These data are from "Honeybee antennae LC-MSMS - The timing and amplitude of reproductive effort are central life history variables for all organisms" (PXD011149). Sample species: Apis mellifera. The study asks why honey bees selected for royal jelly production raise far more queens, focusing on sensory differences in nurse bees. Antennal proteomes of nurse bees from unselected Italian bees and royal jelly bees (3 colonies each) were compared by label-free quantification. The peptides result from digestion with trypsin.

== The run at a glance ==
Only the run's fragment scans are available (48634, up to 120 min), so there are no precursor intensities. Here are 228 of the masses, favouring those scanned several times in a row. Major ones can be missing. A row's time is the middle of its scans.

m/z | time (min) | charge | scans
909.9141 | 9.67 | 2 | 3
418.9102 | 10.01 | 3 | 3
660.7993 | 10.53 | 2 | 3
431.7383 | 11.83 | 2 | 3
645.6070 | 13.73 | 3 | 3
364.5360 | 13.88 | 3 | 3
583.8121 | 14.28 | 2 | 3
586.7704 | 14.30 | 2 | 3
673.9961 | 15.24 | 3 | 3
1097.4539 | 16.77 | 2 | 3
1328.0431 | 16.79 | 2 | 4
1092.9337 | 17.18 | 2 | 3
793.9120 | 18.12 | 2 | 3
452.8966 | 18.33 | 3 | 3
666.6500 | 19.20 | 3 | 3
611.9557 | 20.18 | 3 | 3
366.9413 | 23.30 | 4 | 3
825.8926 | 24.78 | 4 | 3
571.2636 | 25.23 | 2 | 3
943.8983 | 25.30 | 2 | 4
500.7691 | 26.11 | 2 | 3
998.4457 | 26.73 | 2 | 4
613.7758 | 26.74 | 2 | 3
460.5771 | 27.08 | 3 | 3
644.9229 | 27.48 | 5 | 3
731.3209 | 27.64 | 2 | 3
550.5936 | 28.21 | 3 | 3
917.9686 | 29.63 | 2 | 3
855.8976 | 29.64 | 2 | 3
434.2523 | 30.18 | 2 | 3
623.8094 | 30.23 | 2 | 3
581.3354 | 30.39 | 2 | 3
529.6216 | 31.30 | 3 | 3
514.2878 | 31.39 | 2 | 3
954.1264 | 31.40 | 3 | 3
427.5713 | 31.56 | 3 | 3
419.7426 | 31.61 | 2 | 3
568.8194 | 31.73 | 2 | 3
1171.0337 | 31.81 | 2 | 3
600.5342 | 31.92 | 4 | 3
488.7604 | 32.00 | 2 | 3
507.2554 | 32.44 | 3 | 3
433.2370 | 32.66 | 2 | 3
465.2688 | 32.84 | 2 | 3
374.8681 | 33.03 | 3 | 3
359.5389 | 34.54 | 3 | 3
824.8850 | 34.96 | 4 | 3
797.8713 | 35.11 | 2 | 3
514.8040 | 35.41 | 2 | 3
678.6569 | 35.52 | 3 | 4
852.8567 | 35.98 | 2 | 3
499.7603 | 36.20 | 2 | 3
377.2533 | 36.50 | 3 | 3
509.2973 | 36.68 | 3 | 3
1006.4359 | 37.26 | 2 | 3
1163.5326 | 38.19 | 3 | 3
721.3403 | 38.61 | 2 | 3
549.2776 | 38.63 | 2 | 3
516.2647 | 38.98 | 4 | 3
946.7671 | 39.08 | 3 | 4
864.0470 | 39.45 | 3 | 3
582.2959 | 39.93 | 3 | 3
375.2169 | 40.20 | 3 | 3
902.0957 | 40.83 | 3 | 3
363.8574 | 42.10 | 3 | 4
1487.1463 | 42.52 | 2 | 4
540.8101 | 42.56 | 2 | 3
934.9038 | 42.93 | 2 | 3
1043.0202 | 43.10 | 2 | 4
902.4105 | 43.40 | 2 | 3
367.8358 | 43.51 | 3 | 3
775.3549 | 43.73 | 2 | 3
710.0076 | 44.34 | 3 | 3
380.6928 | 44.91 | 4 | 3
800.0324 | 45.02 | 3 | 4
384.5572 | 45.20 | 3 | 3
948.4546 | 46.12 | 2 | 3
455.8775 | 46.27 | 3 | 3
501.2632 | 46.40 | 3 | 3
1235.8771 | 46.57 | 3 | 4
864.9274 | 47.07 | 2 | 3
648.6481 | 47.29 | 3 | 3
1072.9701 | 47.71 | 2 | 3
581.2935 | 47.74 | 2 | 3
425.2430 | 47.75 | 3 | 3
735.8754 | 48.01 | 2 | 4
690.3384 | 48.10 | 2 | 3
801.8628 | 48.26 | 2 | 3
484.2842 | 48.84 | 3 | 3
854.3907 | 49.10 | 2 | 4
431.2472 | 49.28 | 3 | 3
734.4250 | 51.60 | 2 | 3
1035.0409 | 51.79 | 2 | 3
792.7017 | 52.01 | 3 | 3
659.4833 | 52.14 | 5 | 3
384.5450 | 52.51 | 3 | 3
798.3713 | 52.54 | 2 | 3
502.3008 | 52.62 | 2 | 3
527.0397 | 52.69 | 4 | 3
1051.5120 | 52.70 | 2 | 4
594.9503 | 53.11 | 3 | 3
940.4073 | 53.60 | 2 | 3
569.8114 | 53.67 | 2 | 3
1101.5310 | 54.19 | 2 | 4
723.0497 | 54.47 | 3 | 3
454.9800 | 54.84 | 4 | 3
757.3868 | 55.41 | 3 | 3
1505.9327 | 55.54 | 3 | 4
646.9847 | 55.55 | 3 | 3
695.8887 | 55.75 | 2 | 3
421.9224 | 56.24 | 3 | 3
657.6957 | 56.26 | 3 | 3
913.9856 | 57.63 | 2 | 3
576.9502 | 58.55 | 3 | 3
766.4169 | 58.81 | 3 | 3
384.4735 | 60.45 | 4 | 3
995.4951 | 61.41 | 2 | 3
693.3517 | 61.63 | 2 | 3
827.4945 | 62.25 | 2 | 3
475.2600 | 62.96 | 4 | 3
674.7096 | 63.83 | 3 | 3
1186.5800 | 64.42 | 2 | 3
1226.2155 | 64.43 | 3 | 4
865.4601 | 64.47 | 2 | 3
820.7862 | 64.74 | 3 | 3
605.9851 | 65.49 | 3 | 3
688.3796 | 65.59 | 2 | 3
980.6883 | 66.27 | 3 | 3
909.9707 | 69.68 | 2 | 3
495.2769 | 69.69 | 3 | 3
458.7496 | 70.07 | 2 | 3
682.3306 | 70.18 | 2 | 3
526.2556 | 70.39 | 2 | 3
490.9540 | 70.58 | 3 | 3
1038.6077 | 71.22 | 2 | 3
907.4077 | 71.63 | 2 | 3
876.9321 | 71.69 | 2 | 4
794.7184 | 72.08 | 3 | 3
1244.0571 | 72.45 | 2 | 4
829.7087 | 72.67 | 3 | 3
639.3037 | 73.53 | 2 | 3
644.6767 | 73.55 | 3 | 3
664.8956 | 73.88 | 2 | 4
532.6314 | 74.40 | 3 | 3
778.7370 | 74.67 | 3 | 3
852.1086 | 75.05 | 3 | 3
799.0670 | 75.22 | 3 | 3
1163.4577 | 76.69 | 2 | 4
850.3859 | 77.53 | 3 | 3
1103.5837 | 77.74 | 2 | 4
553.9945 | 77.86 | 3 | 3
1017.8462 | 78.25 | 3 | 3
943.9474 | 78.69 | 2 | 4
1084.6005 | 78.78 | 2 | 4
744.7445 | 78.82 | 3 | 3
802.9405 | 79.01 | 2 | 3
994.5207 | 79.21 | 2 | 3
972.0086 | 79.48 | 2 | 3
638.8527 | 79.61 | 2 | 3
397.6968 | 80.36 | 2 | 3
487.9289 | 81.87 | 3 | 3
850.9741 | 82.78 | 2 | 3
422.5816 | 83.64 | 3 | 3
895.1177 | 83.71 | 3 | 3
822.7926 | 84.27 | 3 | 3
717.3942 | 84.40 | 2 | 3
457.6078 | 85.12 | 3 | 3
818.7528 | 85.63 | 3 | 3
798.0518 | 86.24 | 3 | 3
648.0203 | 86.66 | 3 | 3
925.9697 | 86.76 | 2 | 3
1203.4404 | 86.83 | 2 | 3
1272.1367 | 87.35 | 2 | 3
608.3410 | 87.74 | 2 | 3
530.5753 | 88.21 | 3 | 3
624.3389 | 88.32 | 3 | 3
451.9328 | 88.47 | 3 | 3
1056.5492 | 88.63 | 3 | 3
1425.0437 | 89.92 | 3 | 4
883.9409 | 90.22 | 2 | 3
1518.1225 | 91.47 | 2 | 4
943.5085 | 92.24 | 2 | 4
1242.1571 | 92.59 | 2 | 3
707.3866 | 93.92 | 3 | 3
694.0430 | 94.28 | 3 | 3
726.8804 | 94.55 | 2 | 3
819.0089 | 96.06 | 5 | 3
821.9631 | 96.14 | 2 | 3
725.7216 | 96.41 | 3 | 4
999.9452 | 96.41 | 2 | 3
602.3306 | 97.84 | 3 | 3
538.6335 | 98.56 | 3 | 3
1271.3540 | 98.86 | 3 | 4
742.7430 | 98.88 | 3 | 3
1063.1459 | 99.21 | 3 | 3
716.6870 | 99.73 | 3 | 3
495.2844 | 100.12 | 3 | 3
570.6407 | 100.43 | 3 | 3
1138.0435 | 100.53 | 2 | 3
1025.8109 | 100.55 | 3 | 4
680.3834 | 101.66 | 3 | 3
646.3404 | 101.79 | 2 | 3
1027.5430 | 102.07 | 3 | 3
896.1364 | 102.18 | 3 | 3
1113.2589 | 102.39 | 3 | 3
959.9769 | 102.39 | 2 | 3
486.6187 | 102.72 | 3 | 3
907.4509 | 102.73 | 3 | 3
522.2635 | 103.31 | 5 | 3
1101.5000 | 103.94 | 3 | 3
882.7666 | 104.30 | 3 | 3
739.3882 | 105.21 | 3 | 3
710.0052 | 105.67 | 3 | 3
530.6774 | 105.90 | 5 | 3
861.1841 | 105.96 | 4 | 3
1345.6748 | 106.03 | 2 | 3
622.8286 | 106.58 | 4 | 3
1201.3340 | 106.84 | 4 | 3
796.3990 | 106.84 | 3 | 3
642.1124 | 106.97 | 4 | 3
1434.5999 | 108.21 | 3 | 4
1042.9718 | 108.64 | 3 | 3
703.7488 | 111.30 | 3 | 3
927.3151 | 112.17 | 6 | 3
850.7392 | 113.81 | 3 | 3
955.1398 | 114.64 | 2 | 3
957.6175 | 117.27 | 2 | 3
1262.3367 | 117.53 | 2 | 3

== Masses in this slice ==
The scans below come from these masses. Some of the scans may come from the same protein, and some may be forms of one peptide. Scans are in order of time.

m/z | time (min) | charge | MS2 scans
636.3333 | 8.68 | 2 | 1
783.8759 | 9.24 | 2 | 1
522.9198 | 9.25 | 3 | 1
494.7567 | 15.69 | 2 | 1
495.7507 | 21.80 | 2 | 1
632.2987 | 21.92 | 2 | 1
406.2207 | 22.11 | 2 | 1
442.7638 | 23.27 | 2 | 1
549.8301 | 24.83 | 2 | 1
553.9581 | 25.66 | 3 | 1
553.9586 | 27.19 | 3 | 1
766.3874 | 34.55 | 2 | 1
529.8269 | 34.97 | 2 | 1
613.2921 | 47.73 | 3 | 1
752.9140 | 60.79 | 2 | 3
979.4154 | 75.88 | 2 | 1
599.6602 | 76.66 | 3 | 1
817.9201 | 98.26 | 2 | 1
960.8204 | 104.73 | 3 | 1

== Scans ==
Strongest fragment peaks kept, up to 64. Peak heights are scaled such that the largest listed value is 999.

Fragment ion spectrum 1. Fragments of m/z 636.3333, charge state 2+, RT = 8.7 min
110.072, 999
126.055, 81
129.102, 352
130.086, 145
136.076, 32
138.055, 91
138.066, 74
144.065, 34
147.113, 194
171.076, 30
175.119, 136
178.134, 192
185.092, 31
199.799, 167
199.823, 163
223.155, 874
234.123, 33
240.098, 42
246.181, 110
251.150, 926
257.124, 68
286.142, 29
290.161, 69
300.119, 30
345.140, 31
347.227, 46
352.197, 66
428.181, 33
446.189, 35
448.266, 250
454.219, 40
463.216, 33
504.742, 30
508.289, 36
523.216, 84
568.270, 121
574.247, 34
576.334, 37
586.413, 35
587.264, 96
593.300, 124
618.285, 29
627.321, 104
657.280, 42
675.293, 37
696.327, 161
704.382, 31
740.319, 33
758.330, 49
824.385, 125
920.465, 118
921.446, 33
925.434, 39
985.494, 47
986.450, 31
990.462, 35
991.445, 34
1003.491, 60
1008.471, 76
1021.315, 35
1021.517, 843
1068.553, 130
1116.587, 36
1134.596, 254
Leading candidate: HLTSEQQTTVK, probability 99%
Peaks accounted for:
  147.113 y1
  246.181 y2
  347.227 y3
  576.334 y5
  920.465 y8
  1021.517 y9
  1134.596 y10
  251.150 b2
  352.197 b3
  568.270 b5
  696.327 b6
  824.385 b7
  925.434 b8
  463.216 b8 2+
  129.102 y1-H2O
  130.086 y1-NH3
  1003.491 y9-H2O
  1116.587 y10-H2O
  454.219 b8-H2O 2+
  1008.471 b9-H2O
  504.742 b9-H2O 2+
  223.155 a2
  627.321 precursor-H2O 2+
  257.124 int QQ
  345.140 int SEQ
  446.189 int TSEQ
  110.072 immonium H

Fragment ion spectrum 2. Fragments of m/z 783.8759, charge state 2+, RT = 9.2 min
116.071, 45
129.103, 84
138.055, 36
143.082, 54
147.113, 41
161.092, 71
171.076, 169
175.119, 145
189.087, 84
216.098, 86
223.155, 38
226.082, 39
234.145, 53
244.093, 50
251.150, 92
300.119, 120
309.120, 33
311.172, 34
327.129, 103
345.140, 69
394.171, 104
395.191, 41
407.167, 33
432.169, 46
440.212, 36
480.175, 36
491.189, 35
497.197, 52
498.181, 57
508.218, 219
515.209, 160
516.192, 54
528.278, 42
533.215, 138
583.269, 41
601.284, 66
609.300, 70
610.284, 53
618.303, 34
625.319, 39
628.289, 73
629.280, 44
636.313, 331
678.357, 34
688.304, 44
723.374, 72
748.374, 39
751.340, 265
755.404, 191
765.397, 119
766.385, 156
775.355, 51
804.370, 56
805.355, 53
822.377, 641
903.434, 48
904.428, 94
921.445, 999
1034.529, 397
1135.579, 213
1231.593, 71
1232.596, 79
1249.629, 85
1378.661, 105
Leading candidate: STENTIVADKNC[+57.0215]SK, probability 99%
Peaks accounted for:
  147.113 y1
  234.145 y2
  394.171 y3
  508.218 y4
  636.313 y5
  751.340 y6
  822.377 y7
  921.445 y8
  1034.529 y9
  1135.579 y10
  1249.629 y11
  625.319 y11 2+
  1378.661 y12
  189.087 b2
  432.169 b4
  533.215 b5
  129.103 y1-H2O
  491.189 y4-NH3
  618.303 y5-H2O
  804.370 y7-H2O
  805.355 y7-NH3
  903.434 y8-H2O
  1232.596 y11-NH3
  171.076 b2-H2O
  300.119 b3-H2O
  515.209 b5-H2O
  516.192 b5-NH3
  628.289 b6-H2O
  629.280 b6-NH3
  161.092 a2
  775.355 precursor-NH3 2+
  216.098 int NT
  226.082 int EN-H2O
  244.093 int EN
  327.129 int TEN-H2O
  345.140 int TEN

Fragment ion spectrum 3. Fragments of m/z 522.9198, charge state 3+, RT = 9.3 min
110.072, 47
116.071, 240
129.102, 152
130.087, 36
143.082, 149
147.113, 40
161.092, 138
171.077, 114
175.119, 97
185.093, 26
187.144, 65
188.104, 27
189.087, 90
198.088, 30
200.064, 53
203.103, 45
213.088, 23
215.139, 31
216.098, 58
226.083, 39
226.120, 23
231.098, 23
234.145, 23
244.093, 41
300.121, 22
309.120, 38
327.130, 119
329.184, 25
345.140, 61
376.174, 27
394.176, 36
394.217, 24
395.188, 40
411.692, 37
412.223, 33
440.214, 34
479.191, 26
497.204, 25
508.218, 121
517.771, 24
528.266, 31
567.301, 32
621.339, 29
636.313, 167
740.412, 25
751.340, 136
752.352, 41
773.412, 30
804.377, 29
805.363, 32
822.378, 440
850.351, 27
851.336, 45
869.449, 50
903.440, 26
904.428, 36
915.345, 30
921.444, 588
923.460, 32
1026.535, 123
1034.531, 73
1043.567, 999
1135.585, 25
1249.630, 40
The same neutral mass as scan 2, at another charge and at about the same time. The peaks in common include that scan's y4, y5, y6, y7, y8, y9, y10 and y11.
Leading candidate: STENTIVADKNC[+57.0215]SK, probability 99%
Peaks accounted for:
  147.113 y1
  234.145 y2
  394.176 y3
  508.218 y4
  636.313 y5
  751.340 y6
  376.174 y6 2+
  822.378 y7
  411.692 y7 2+
  921.444 y8
  1034.531 y9
  517.771 y9 2+
  1135.585 y10
  1249.630 y11
  189.087 b2
  129.102 y1-H2O
  130.087 y1-NH3
  903.440 y8-H2O
  904.428 y8-NH3
  171.077 b2-H2O
  300.121 b3-H2O
  161.092 a2
  187.144 int TI-CO
  188.104 int NT-CO
  198.088 int NT-H2O
  203.103 int TE-CO
  213.088 int TE-H2O
  215.139 int TI
  216.098 int NT
  226.083 int EN-H2O
  231.098 int TE
  244.093 int EN
  327.130 int TEN-H2O
  329.184 int NTI
  345.140 int TEN

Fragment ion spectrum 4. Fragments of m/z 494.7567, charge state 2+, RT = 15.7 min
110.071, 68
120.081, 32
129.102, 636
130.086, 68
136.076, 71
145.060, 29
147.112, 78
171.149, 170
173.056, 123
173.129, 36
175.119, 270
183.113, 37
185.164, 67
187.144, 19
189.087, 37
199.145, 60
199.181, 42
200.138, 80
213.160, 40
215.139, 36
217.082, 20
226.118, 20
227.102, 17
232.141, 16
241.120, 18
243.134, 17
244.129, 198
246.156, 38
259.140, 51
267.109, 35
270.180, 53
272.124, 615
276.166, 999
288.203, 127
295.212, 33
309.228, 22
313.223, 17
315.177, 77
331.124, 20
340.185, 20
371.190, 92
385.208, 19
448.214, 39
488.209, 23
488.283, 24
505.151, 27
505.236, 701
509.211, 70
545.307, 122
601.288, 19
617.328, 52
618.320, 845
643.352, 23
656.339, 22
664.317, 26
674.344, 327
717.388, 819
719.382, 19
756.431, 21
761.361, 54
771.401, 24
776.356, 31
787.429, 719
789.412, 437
Leading candidate: DGVVLGGDTR, probability 99%
Peaks accounted for:
  175.119 y1
  276.166 y2
  448.214 y4
  505.236 y5
  618.320 y6
  717.388 y7
  173.056 b2
  272.124 b3
  371.190 b4
  259.140 y2-NH3
  488.209 y5-NH3
  601.288 y6-NH3
  145.060 a2
  244.129 a3
  171.149 int VV-CO
  185.164 int VL-CO
  189.087 int DT-CO
  199.145 int VV
  213.160 int VL
  217.082 int DT
  270.180 int VLG
  331.124 int GGDT
Looks chimeric with: AKLEQEIR (2+, m/z 493.79): b2 200.138, y2 288.203, b3 313.223, y4 545.307, y5 674.344, y6 787.429

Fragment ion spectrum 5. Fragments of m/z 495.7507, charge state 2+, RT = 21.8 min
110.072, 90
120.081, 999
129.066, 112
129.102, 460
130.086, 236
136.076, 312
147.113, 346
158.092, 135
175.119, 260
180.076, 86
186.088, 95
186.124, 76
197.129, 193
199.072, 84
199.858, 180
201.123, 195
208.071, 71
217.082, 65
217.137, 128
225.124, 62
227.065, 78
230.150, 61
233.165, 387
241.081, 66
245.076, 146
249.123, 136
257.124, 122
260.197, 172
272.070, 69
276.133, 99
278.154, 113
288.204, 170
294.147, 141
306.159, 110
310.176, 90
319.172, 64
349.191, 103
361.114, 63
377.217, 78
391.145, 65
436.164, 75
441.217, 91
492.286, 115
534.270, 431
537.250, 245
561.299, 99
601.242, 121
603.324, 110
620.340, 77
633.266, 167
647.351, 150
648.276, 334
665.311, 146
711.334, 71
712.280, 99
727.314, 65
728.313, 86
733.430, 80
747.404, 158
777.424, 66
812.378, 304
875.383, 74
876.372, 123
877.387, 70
Leading candidate: EDVLGQAMK, probability 99%
Peaks accounted for:
  147.113 y1
  278.154 y2
  349.191 y3
  534.270 y5
  647.351 y6
  245.076 b2
  129.102 y1-H2O
  130.086 y1-NH3
  227.065 b2-H2O
  217.082 a2

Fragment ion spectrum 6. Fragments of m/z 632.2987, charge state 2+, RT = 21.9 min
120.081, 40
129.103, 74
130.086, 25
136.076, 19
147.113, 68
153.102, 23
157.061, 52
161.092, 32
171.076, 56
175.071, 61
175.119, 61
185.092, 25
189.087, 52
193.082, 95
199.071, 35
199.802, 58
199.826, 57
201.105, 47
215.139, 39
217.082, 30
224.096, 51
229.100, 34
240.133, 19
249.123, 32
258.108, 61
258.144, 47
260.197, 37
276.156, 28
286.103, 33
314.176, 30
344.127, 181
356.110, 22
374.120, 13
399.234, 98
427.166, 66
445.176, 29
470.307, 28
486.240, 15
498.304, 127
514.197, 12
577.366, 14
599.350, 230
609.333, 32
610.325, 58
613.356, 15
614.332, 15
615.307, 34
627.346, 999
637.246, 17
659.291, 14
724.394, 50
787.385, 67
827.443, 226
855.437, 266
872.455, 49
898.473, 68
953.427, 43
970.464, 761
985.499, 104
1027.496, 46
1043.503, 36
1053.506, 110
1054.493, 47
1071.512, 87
Leading candidate: RIEVEPMDTSS, probability 99%
Peaks accounted for:
  193.082 y2
  637.246 y6
  399.234 b3
  498.304 b4
  627.346 b5
  314.176 b5 2+
  724.394 b6
  855.437 b7
  970.464 b8
  1071.512 b9
  175.071 y2-H2O
  609.333 b5-H2O
  1053.506 b9-H2O
  1054.493 b9-NH3
  470.307 a4
  599.350 a5
  827.443 a7
  161.092 int TS-CO
  171.076 int TS-H2O
  189.087 int TS
  199.071 int DT-H2O
  201.105 int PM-CO
  217.082 int DT
  229.100 int PM
  344.127 int PMD
  445.176 int PMDT

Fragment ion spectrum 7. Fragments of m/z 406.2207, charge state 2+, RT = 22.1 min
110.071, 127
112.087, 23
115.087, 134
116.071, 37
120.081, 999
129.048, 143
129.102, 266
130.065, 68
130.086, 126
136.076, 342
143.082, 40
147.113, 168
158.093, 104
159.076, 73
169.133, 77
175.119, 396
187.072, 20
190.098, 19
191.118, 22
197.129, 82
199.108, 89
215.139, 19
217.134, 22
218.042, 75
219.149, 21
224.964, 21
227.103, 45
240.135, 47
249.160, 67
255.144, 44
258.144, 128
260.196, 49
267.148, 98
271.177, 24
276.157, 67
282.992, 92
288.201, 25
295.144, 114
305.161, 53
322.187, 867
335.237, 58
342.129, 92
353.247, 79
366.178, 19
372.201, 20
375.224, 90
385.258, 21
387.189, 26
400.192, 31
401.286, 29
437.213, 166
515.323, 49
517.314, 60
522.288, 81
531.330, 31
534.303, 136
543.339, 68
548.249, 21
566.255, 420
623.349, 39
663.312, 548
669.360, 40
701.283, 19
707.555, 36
Leading candidate: AAFFVEK, probability 98%
Peaks accounted for:
  147.113 y1
  276.157 y2
  375.224 y3
  522.288 y4
  669.360 y5
  143.082 b2
  437.213 b4
  129.102 y1-H2O
  130.086 y1-NH3
  258.144 y2-H2O
  115.087 a2
  366.178 int AFF
  120.081 immonium F

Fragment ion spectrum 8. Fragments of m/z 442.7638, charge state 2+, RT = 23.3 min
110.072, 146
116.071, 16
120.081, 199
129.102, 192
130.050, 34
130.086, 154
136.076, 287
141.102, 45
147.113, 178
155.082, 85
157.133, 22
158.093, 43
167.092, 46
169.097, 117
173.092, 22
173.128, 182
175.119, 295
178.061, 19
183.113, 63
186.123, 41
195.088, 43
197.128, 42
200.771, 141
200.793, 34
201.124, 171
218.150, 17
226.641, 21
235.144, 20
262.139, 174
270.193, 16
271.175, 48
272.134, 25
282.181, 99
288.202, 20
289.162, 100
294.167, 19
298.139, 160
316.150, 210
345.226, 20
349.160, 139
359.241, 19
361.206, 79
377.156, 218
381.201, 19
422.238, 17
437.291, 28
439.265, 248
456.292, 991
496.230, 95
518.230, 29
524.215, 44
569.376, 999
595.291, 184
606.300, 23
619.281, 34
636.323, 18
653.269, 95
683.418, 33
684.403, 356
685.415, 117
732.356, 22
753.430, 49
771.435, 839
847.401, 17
Leading candidate: ISDIPAIR, probability 99%
Peaks accounted for:
  175.119 y1
  288.202 y2
  359.241 y3
  456.292 y4
  569.376 y5
  684.403 y6
  771.435 y7
  201.124 b2
  316.150 b3
  158.093 y1-NH3
  270.193 y2-H2O
  271.175 y2-NH3
  439.265 y4-NH3
  753.430 y7-H2O
  183.113 b2-H2O
  298.139 b3-H2O
  173.128 a2
  141.102 int PA-CO
  169.097 int PA
  282.181 int IPA

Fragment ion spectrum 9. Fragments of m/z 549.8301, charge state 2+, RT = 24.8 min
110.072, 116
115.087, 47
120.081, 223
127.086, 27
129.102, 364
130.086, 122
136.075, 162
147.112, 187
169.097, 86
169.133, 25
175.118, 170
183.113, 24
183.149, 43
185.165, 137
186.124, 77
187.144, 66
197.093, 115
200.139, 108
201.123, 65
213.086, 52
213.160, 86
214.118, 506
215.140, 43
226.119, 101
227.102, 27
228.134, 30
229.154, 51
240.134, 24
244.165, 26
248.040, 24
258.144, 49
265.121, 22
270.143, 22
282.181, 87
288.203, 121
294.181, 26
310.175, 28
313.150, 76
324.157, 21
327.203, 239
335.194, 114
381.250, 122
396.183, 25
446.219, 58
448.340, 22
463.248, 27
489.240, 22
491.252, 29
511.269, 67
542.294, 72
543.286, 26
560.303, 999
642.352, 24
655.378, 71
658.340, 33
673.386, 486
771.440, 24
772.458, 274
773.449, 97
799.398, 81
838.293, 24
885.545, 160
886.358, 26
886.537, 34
Leading candidate: VNLVLPQSTK, probability 99%
Peaks accounted for:
  147.112 y1
  335.194 y3
  463.248 y4
  560.303 y5
  673.386 y6
  772.458 y7
  885.545 y8
  214.118 b2
  327.203 b3
  129.102 y1-H2O
  130.086 y1-NH3
  446.219 y4-NH3
  542.294 y5-H2O
  655.378 y6-H2O
  197.093 b2-NH3
  310.175 b3-NH3
  186.124 a2
  185.165 int LV-CO
  200.139 int NL-CO
  213.160 int LV
  226.119 int PQ
  228.134 int NL
  313.150 int PQS

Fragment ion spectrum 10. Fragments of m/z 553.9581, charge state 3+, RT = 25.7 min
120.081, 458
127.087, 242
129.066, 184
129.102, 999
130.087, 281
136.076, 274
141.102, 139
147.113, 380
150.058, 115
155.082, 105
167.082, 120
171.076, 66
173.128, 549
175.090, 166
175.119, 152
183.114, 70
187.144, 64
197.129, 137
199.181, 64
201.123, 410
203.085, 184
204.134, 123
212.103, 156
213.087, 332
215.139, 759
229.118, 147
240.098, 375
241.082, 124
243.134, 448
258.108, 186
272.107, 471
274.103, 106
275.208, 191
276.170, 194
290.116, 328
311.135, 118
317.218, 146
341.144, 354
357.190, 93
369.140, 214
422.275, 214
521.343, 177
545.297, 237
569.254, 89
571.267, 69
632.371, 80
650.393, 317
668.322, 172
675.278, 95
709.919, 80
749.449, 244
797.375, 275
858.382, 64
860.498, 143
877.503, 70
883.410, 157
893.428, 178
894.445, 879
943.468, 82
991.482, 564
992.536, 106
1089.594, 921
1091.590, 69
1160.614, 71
Leading candidate: LEEQAPDQVEVFKK, probability 99%
Peaks accounted for:
  147.113 y1
  275.208 y2
  422.275 y3
  521.343 y4
  650.393 y5
  749.449 y6
  877.503 y7
  992.536 y8
  1089.594 y9
  545.297 y9 2+
  1160.614 y10
  243.134 b2
  571.267 b5
  668.322 b6
  129.102 y1-H2O
  130.087 y1-NH3
  632.371 y5-H2O
  860.498 y7-NH3
  215.139 a2
  341.144 int PDQ
  569.254 int PDQVE
  120.081 immonium F

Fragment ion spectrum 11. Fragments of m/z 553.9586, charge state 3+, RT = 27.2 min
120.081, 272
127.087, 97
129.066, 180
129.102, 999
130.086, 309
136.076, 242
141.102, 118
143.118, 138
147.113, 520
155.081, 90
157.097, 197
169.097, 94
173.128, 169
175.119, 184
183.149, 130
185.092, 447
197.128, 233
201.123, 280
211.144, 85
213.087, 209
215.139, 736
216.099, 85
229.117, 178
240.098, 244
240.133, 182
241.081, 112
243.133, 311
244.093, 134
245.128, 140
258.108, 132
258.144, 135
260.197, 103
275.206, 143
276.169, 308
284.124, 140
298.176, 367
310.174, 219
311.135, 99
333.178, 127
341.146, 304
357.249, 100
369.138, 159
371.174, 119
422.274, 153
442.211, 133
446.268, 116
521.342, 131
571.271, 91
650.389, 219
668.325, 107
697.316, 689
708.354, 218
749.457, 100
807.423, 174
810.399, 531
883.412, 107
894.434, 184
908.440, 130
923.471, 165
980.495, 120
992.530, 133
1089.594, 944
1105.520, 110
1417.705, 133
Same precursor as scan 10, but 2 min later. Shared peaks include that scan's y1, y2, y3, y4, y5, y6, y8 and y9.
Leading candidate: LEEQAPDQVEVFKK, probability 99%
Peaks accounted for:
  147.113 y1
  275.206 y2
  422.274 y3
  521.342 y4
  650.389 y5
  749.457 y6
  992.530 y8
  1089.594 y9
  1417.705 y12
  243.133 b2
  571.271 b5
  668.325 b6
  129.102 y1-H2O
  130.086 y1-NH3
  215.139 a2
  284.124 int APD
  341.146 int PDQ
  120.081 immonium F

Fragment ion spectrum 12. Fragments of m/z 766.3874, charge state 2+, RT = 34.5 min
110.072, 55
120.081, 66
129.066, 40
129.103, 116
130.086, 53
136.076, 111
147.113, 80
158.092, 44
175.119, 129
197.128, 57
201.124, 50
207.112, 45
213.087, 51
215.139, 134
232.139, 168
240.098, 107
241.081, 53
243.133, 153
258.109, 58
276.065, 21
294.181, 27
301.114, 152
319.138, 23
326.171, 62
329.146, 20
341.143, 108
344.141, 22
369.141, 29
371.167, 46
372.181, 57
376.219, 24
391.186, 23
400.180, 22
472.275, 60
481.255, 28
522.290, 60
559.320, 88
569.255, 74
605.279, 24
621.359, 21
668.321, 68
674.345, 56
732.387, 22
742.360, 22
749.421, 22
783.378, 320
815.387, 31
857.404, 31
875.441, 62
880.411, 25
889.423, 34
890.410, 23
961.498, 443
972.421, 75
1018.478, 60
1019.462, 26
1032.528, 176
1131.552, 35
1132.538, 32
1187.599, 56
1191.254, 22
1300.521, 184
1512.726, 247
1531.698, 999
Against scan 10, this peptide measures about 128.09 Da lighter. Recurring here: scan 10's b2, b6 and y1. Shifted by that mass: scan 10's y3 to 294.181 (y2 here), y5 to 522.290 (y4 here), y6 to 621.359 (y5 here), y7 to 749.421 (y6 here), y9 to 961.498 (y8 here).
Leading candidate: LEEQAPDQVEVFK, probability 99%
Peaks accounted for:
  147.113 y1
  294.181 y2
  522.290 y4
  621.359 y5
  749.421 y6
  961.498 y8
  481.255 y8 2+
  1032.528 y9
  243.133 b2
  372.181 b3
  668.321 b6
  129.103 y1-H2O
  130.086 y1-NH3
  376.219 y3-NH3
  732.387 y6-NH3
  215.139 a2
  329.146 int EQA
  341.143 int PDQ
  569.255 int PDQVE
  120.081 immonium F

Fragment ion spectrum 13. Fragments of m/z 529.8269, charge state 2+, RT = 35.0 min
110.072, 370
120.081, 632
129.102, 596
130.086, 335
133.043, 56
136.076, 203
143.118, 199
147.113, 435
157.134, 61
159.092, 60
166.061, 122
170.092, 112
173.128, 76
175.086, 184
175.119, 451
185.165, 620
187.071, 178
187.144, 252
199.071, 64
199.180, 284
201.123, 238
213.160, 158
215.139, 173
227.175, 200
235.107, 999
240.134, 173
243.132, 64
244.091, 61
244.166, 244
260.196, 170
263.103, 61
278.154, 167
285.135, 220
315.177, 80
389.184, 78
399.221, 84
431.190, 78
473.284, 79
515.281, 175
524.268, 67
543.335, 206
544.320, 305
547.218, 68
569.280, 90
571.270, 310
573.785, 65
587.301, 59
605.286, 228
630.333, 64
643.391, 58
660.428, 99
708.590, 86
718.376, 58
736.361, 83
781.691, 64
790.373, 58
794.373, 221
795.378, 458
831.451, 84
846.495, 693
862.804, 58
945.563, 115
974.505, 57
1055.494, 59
Leading candidate: IVGEVSTLIK, probability 98%
Peaks accounted for:
  147.113 y1
  260.196 y2
  660.428 y6
  846.495 y8
  945.563 y9
  473.284 y9 2+
  213.160 b2
  399.221 b4
  129.102 y1-H2O
  130.086 y1-NH3
  185.165 a2

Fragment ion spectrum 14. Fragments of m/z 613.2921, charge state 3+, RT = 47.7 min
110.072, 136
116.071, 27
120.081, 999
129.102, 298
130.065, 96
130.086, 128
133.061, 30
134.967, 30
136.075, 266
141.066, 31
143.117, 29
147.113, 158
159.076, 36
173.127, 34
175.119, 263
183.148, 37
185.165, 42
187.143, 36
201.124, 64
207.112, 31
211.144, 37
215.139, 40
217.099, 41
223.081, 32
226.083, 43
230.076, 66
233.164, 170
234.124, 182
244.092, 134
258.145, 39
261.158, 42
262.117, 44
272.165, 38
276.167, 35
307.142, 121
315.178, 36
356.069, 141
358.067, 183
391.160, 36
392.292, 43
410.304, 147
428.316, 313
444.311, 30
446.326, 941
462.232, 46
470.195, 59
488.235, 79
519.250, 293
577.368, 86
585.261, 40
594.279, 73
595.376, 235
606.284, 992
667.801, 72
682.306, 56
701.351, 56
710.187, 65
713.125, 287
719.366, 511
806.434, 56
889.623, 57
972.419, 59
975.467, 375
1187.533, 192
Leading candidate: NDEKLENEFLSGASER, probability 90%
Peaks accounted for:
  175.119 y1
  462.232 y4
  519.250 y5
  606.284 y6
  719.366 y7
  230.076 b2
  972.419 b8
  701.351 y7-H2O
  258.145 int LSG
  391.160 int NEF
  120.081 immonium F

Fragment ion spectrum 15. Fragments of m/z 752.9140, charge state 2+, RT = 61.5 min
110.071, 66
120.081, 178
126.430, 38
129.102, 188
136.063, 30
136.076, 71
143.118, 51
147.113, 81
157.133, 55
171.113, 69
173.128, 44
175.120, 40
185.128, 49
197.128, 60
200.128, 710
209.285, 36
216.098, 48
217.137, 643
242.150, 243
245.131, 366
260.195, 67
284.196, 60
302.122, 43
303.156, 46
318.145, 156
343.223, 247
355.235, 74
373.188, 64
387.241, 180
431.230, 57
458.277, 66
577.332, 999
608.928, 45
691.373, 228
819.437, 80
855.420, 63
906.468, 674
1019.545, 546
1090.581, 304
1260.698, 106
Leading candidate: MLGLALSQNPGYLK, probability 99%
Peaks accounted for:
  147.113 y1
  260.195 y2
  577.332 y5
  691.373 y6
  819.437 y7
  906.468 y8
  1019.545 y9
  1090.581 y10
  1260.698 y12
  245.131 b2
  129.102 y1-H2O
  217.137 a2
  143.118 int LG-CO
  157.133 int LA-CO
  171.113 int LG
  185.128 int LA
  216.098 int SQ
  242.150 int GLA
  284.196 int LGL
  318.145 int PGY
  355.235 int LGLA
  431.230 int PGYL
  136.076 immonium Y

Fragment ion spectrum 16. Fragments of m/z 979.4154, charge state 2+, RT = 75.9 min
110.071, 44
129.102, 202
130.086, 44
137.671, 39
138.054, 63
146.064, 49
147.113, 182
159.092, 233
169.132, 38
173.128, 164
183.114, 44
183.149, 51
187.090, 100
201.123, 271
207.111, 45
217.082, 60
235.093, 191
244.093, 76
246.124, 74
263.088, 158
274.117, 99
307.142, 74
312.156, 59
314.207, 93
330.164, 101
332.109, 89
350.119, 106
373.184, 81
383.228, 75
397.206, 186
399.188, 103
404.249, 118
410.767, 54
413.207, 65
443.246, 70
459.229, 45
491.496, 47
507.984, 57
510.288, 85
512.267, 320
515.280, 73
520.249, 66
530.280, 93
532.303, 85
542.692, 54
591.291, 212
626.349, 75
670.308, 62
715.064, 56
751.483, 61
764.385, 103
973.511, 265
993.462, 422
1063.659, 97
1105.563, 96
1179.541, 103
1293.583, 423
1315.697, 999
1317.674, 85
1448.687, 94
Leading candidate: MMSWENWNDTMQSAVK, probability 99%
Peaks accounted for:
  147.113 y1
  404.249 y4
  532.303 y5
  993.462 y9
  1179.541 y10
  1293.583 y11
  263.088 b2
  350.119 b3
  129.102 y1-H2O
  130.086 y1-NH3
  515.280 y5-NH3
  332.109 b3-H2O
  235.093 a2
  159.092 immonium W
Looks chimeric with: TVISELPLGSSALVANVC[+57.0215]K (2+, m/z 979.53): b2 201.123, y2 307.142, b3 314.207, y4 520.249, b5 530.280, y5 591.291, y11 1105.563, y13 1315.697

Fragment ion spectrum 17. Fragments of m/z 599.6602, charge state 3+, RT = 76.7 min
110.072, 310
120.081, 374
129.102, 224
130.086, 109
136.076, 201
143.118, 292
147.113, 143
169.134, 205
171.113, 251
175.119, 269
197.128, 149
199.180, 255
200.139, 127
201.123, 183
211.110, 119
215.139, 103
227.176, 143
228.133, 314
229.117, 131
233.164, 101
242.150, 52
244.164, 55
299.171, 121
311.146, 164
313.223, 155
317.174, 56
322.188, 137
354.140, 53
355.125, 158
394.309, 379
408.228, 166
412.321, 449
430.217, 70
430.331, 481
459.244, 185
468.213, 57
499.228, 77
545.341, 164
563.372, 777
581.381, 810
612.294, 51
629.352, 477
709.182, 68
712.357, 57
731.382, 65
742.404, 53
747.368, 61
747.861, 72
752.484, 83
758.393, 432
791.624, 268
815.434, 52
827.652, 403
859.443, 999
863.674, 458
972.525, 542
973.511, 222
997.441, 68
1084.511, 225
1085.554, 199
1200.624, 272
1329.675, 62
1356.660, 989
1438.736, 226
Leading candidate: LGGIQQDILTEGLHFR, probability 99%
Peaks accounted for:
  175.119 y1
  322.188 y2
  459.244 y3
  629.352 y5
  758.393 y6
  859.443 y7
  430.217 y7 2+
  972.525 y8
  1200.624 y10
  171.113 b2
  228.133 b3
  712.357 b7
  1438.736 y12-H2O
  143.118 a2
  200.139 a3
  299.171 int GIQ
  110.072 immonium H
  120.081 immonium F

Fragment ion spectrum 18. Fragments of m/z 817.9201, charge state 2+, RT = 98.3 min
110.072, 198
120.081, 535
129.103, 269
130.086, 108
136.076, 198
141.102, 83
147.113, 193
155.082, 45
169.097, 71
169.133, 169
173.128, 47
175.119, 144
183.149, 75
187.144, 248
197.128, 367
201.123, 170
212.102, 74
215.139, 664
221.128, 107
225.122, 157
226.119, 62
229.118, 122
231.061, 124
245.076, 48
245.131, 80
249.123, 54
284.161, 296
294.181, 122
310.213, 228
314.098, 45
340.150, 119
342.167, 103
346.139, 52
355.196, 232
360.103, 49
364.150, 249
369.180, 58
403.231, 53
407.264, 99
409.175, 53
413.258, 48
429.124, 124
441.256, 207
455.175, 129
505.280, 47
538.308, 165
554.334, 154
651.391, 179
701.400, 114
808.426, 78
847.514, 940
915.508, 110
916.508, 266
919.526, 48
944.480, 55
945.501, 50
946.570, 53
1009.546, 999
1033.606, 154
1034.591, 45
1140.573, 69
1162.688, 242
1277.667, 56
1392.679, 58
Leading candidate: EIDDESVPVLMLFK, probability 99%
Peaks accounted for:
  147.113 y1
  294.181 y2
  407.264 y3
  538.308 y4
  651.391 y5
  847.514 y7
  946.570 y8
  1033.606 y9
  1277.667 y11
  129.103 y1-H2O
  130.086 y1-NH3
  225.122 b2-H2O
  340.150 b3-H2O
  455.175 b4-H2O
  215.139 a2
  284.161 int SVP
  310.213 int PVL
  360.103 int DDE
  505.280 int LMLF
  554.334 int PVLML
  701.400 int PVLMLF
  120.081 immonium F

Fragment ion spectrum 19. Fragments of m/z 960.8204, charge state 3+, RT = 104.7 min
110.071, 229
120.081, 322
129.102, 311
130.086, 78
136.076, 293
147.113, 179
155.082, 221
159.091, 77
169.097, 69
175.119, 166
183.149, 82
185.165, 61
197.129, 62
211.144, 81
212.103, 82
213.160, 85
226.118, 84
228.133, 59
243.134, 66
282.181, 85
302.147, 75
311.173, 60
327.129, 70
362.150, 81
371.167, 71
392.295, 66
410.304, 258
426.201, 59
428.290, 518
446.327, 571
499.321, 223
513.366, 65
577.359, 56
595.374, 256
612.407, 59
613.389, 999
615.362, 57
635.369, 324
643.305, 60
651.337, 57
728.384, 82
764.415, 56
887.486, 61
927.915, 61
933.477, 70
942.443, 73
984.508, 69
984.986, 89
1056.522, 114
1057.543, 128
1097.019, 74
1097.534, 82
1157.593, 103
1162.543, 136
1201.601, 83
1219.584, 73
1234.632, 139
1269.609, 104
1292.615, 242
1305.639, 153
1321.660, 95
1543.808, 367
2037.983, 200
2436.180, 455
Leading candidate: no reliable match

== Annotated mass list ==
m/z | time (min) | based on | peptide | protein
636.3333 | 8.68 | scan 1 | HLTSEQQTTVK | Prohibitin-2 (A0A7M7RB08)
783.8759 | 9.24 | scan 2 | STENTIVADKNC[+57.0215]SK | Proteasome subunit beta (A0A7M7R2D4)
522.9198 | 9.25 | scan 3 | STENTIVADKNC[+57.0215]SK | Proteasome subunit beta (A0A7M7R2D4)
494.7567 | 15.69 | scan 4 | DGVVLGGDTR | Proteasome subunit beta (A0A7M7R2D4)
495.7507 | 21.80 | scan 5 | EDVLGQAMK | phosphoserine transaminase (A0A7M7TFI6)
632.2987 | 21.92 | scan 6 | RIEVEPMDTSS | Proteasome subunit beta (A0A7M7R2D4)
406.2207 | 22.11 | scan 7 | AAFFVEK | Prohibitin-2 (A0A7M7RB08)
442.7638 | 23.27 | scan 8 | ISDIPAIR | ATP synthase subunit g (A0A7M7LTA8)
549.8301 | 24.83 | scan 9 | VNLVLPQSTK | phosphoserine transaminase (A0A7M7TFI6)
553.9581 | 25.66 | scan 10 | LEEQAPDQVEVFKK | Translationally-controlled tumor protein homolog (A0A7M7TF95)
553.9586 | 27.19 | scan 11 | LEEQAPDQVEVFKK | Translationally-controlled tumor protein homolog (A0A7M7TF95)
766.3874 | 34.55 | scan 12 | LEEQAPDQVEVFK | Translationally-controlled tumor protein homolog (A0A7M7TF95)
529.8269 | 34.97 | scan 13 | IVGEVSTLIK | ATP synthase subunit g (A0A7M7LTA8)
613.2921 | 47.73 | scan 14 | NDEKLENEFLSGASER | phosphoserine transaminase (A0A7M7TFI6)
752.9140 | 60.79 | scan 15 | MLGLALSQNPGYLK | Prohibitin-2 (A0A7M7RB08)
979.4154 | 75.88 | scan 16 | MMSWENWNDTMQSAVK | Prohibitin-2 (A0A7M7RB08)
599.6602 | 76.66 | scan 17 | LGGIQQDILTEGLHFR | Prohibitin-2 (A0A7M7RB08)
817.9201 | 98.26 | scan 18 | EIDDESVPVLMLFK | Translationally-controlled tumor protein homolog (A0A7M7TF95)
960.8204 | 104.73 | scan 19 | no label | -

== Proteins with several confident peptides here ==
- Scans 1, 7, 15, 16 and 17: 5 peptides of Prohibitin-2 (551944, A0A7M7RB08). These scans cover residues 49-64, 203-209, 230-243 and 293-319 of its 353 residues.
- Scans 2, 3, 4 and 6: 3 peptides of Proteasome subunit beta (408353, A0A7M7R2D4). These scans cover residues 49-72 and 267-277 of its 277 residues.
- Scans 5, 9 and 14: 3 peptides of phosphoserine transaminase (412670, A0A7M7TFI6). These scans cover residues 123-132, 216-224 and 312-327 of its 371 residues.
- Scans 8 and 13: 2 peptides of ATP synthase subunit g (LOC726222, A0A7M7LTA8). These scans cover residues 4-13 and 39-46 of its 99 residues.
- Scans 10, 11, 12 and 18: 3 peptides of Translationally-controlled tumor protein homolog (411832, A0A7M7TF95). These scans cover residues 101-114 and 151-164 of its 172 residues.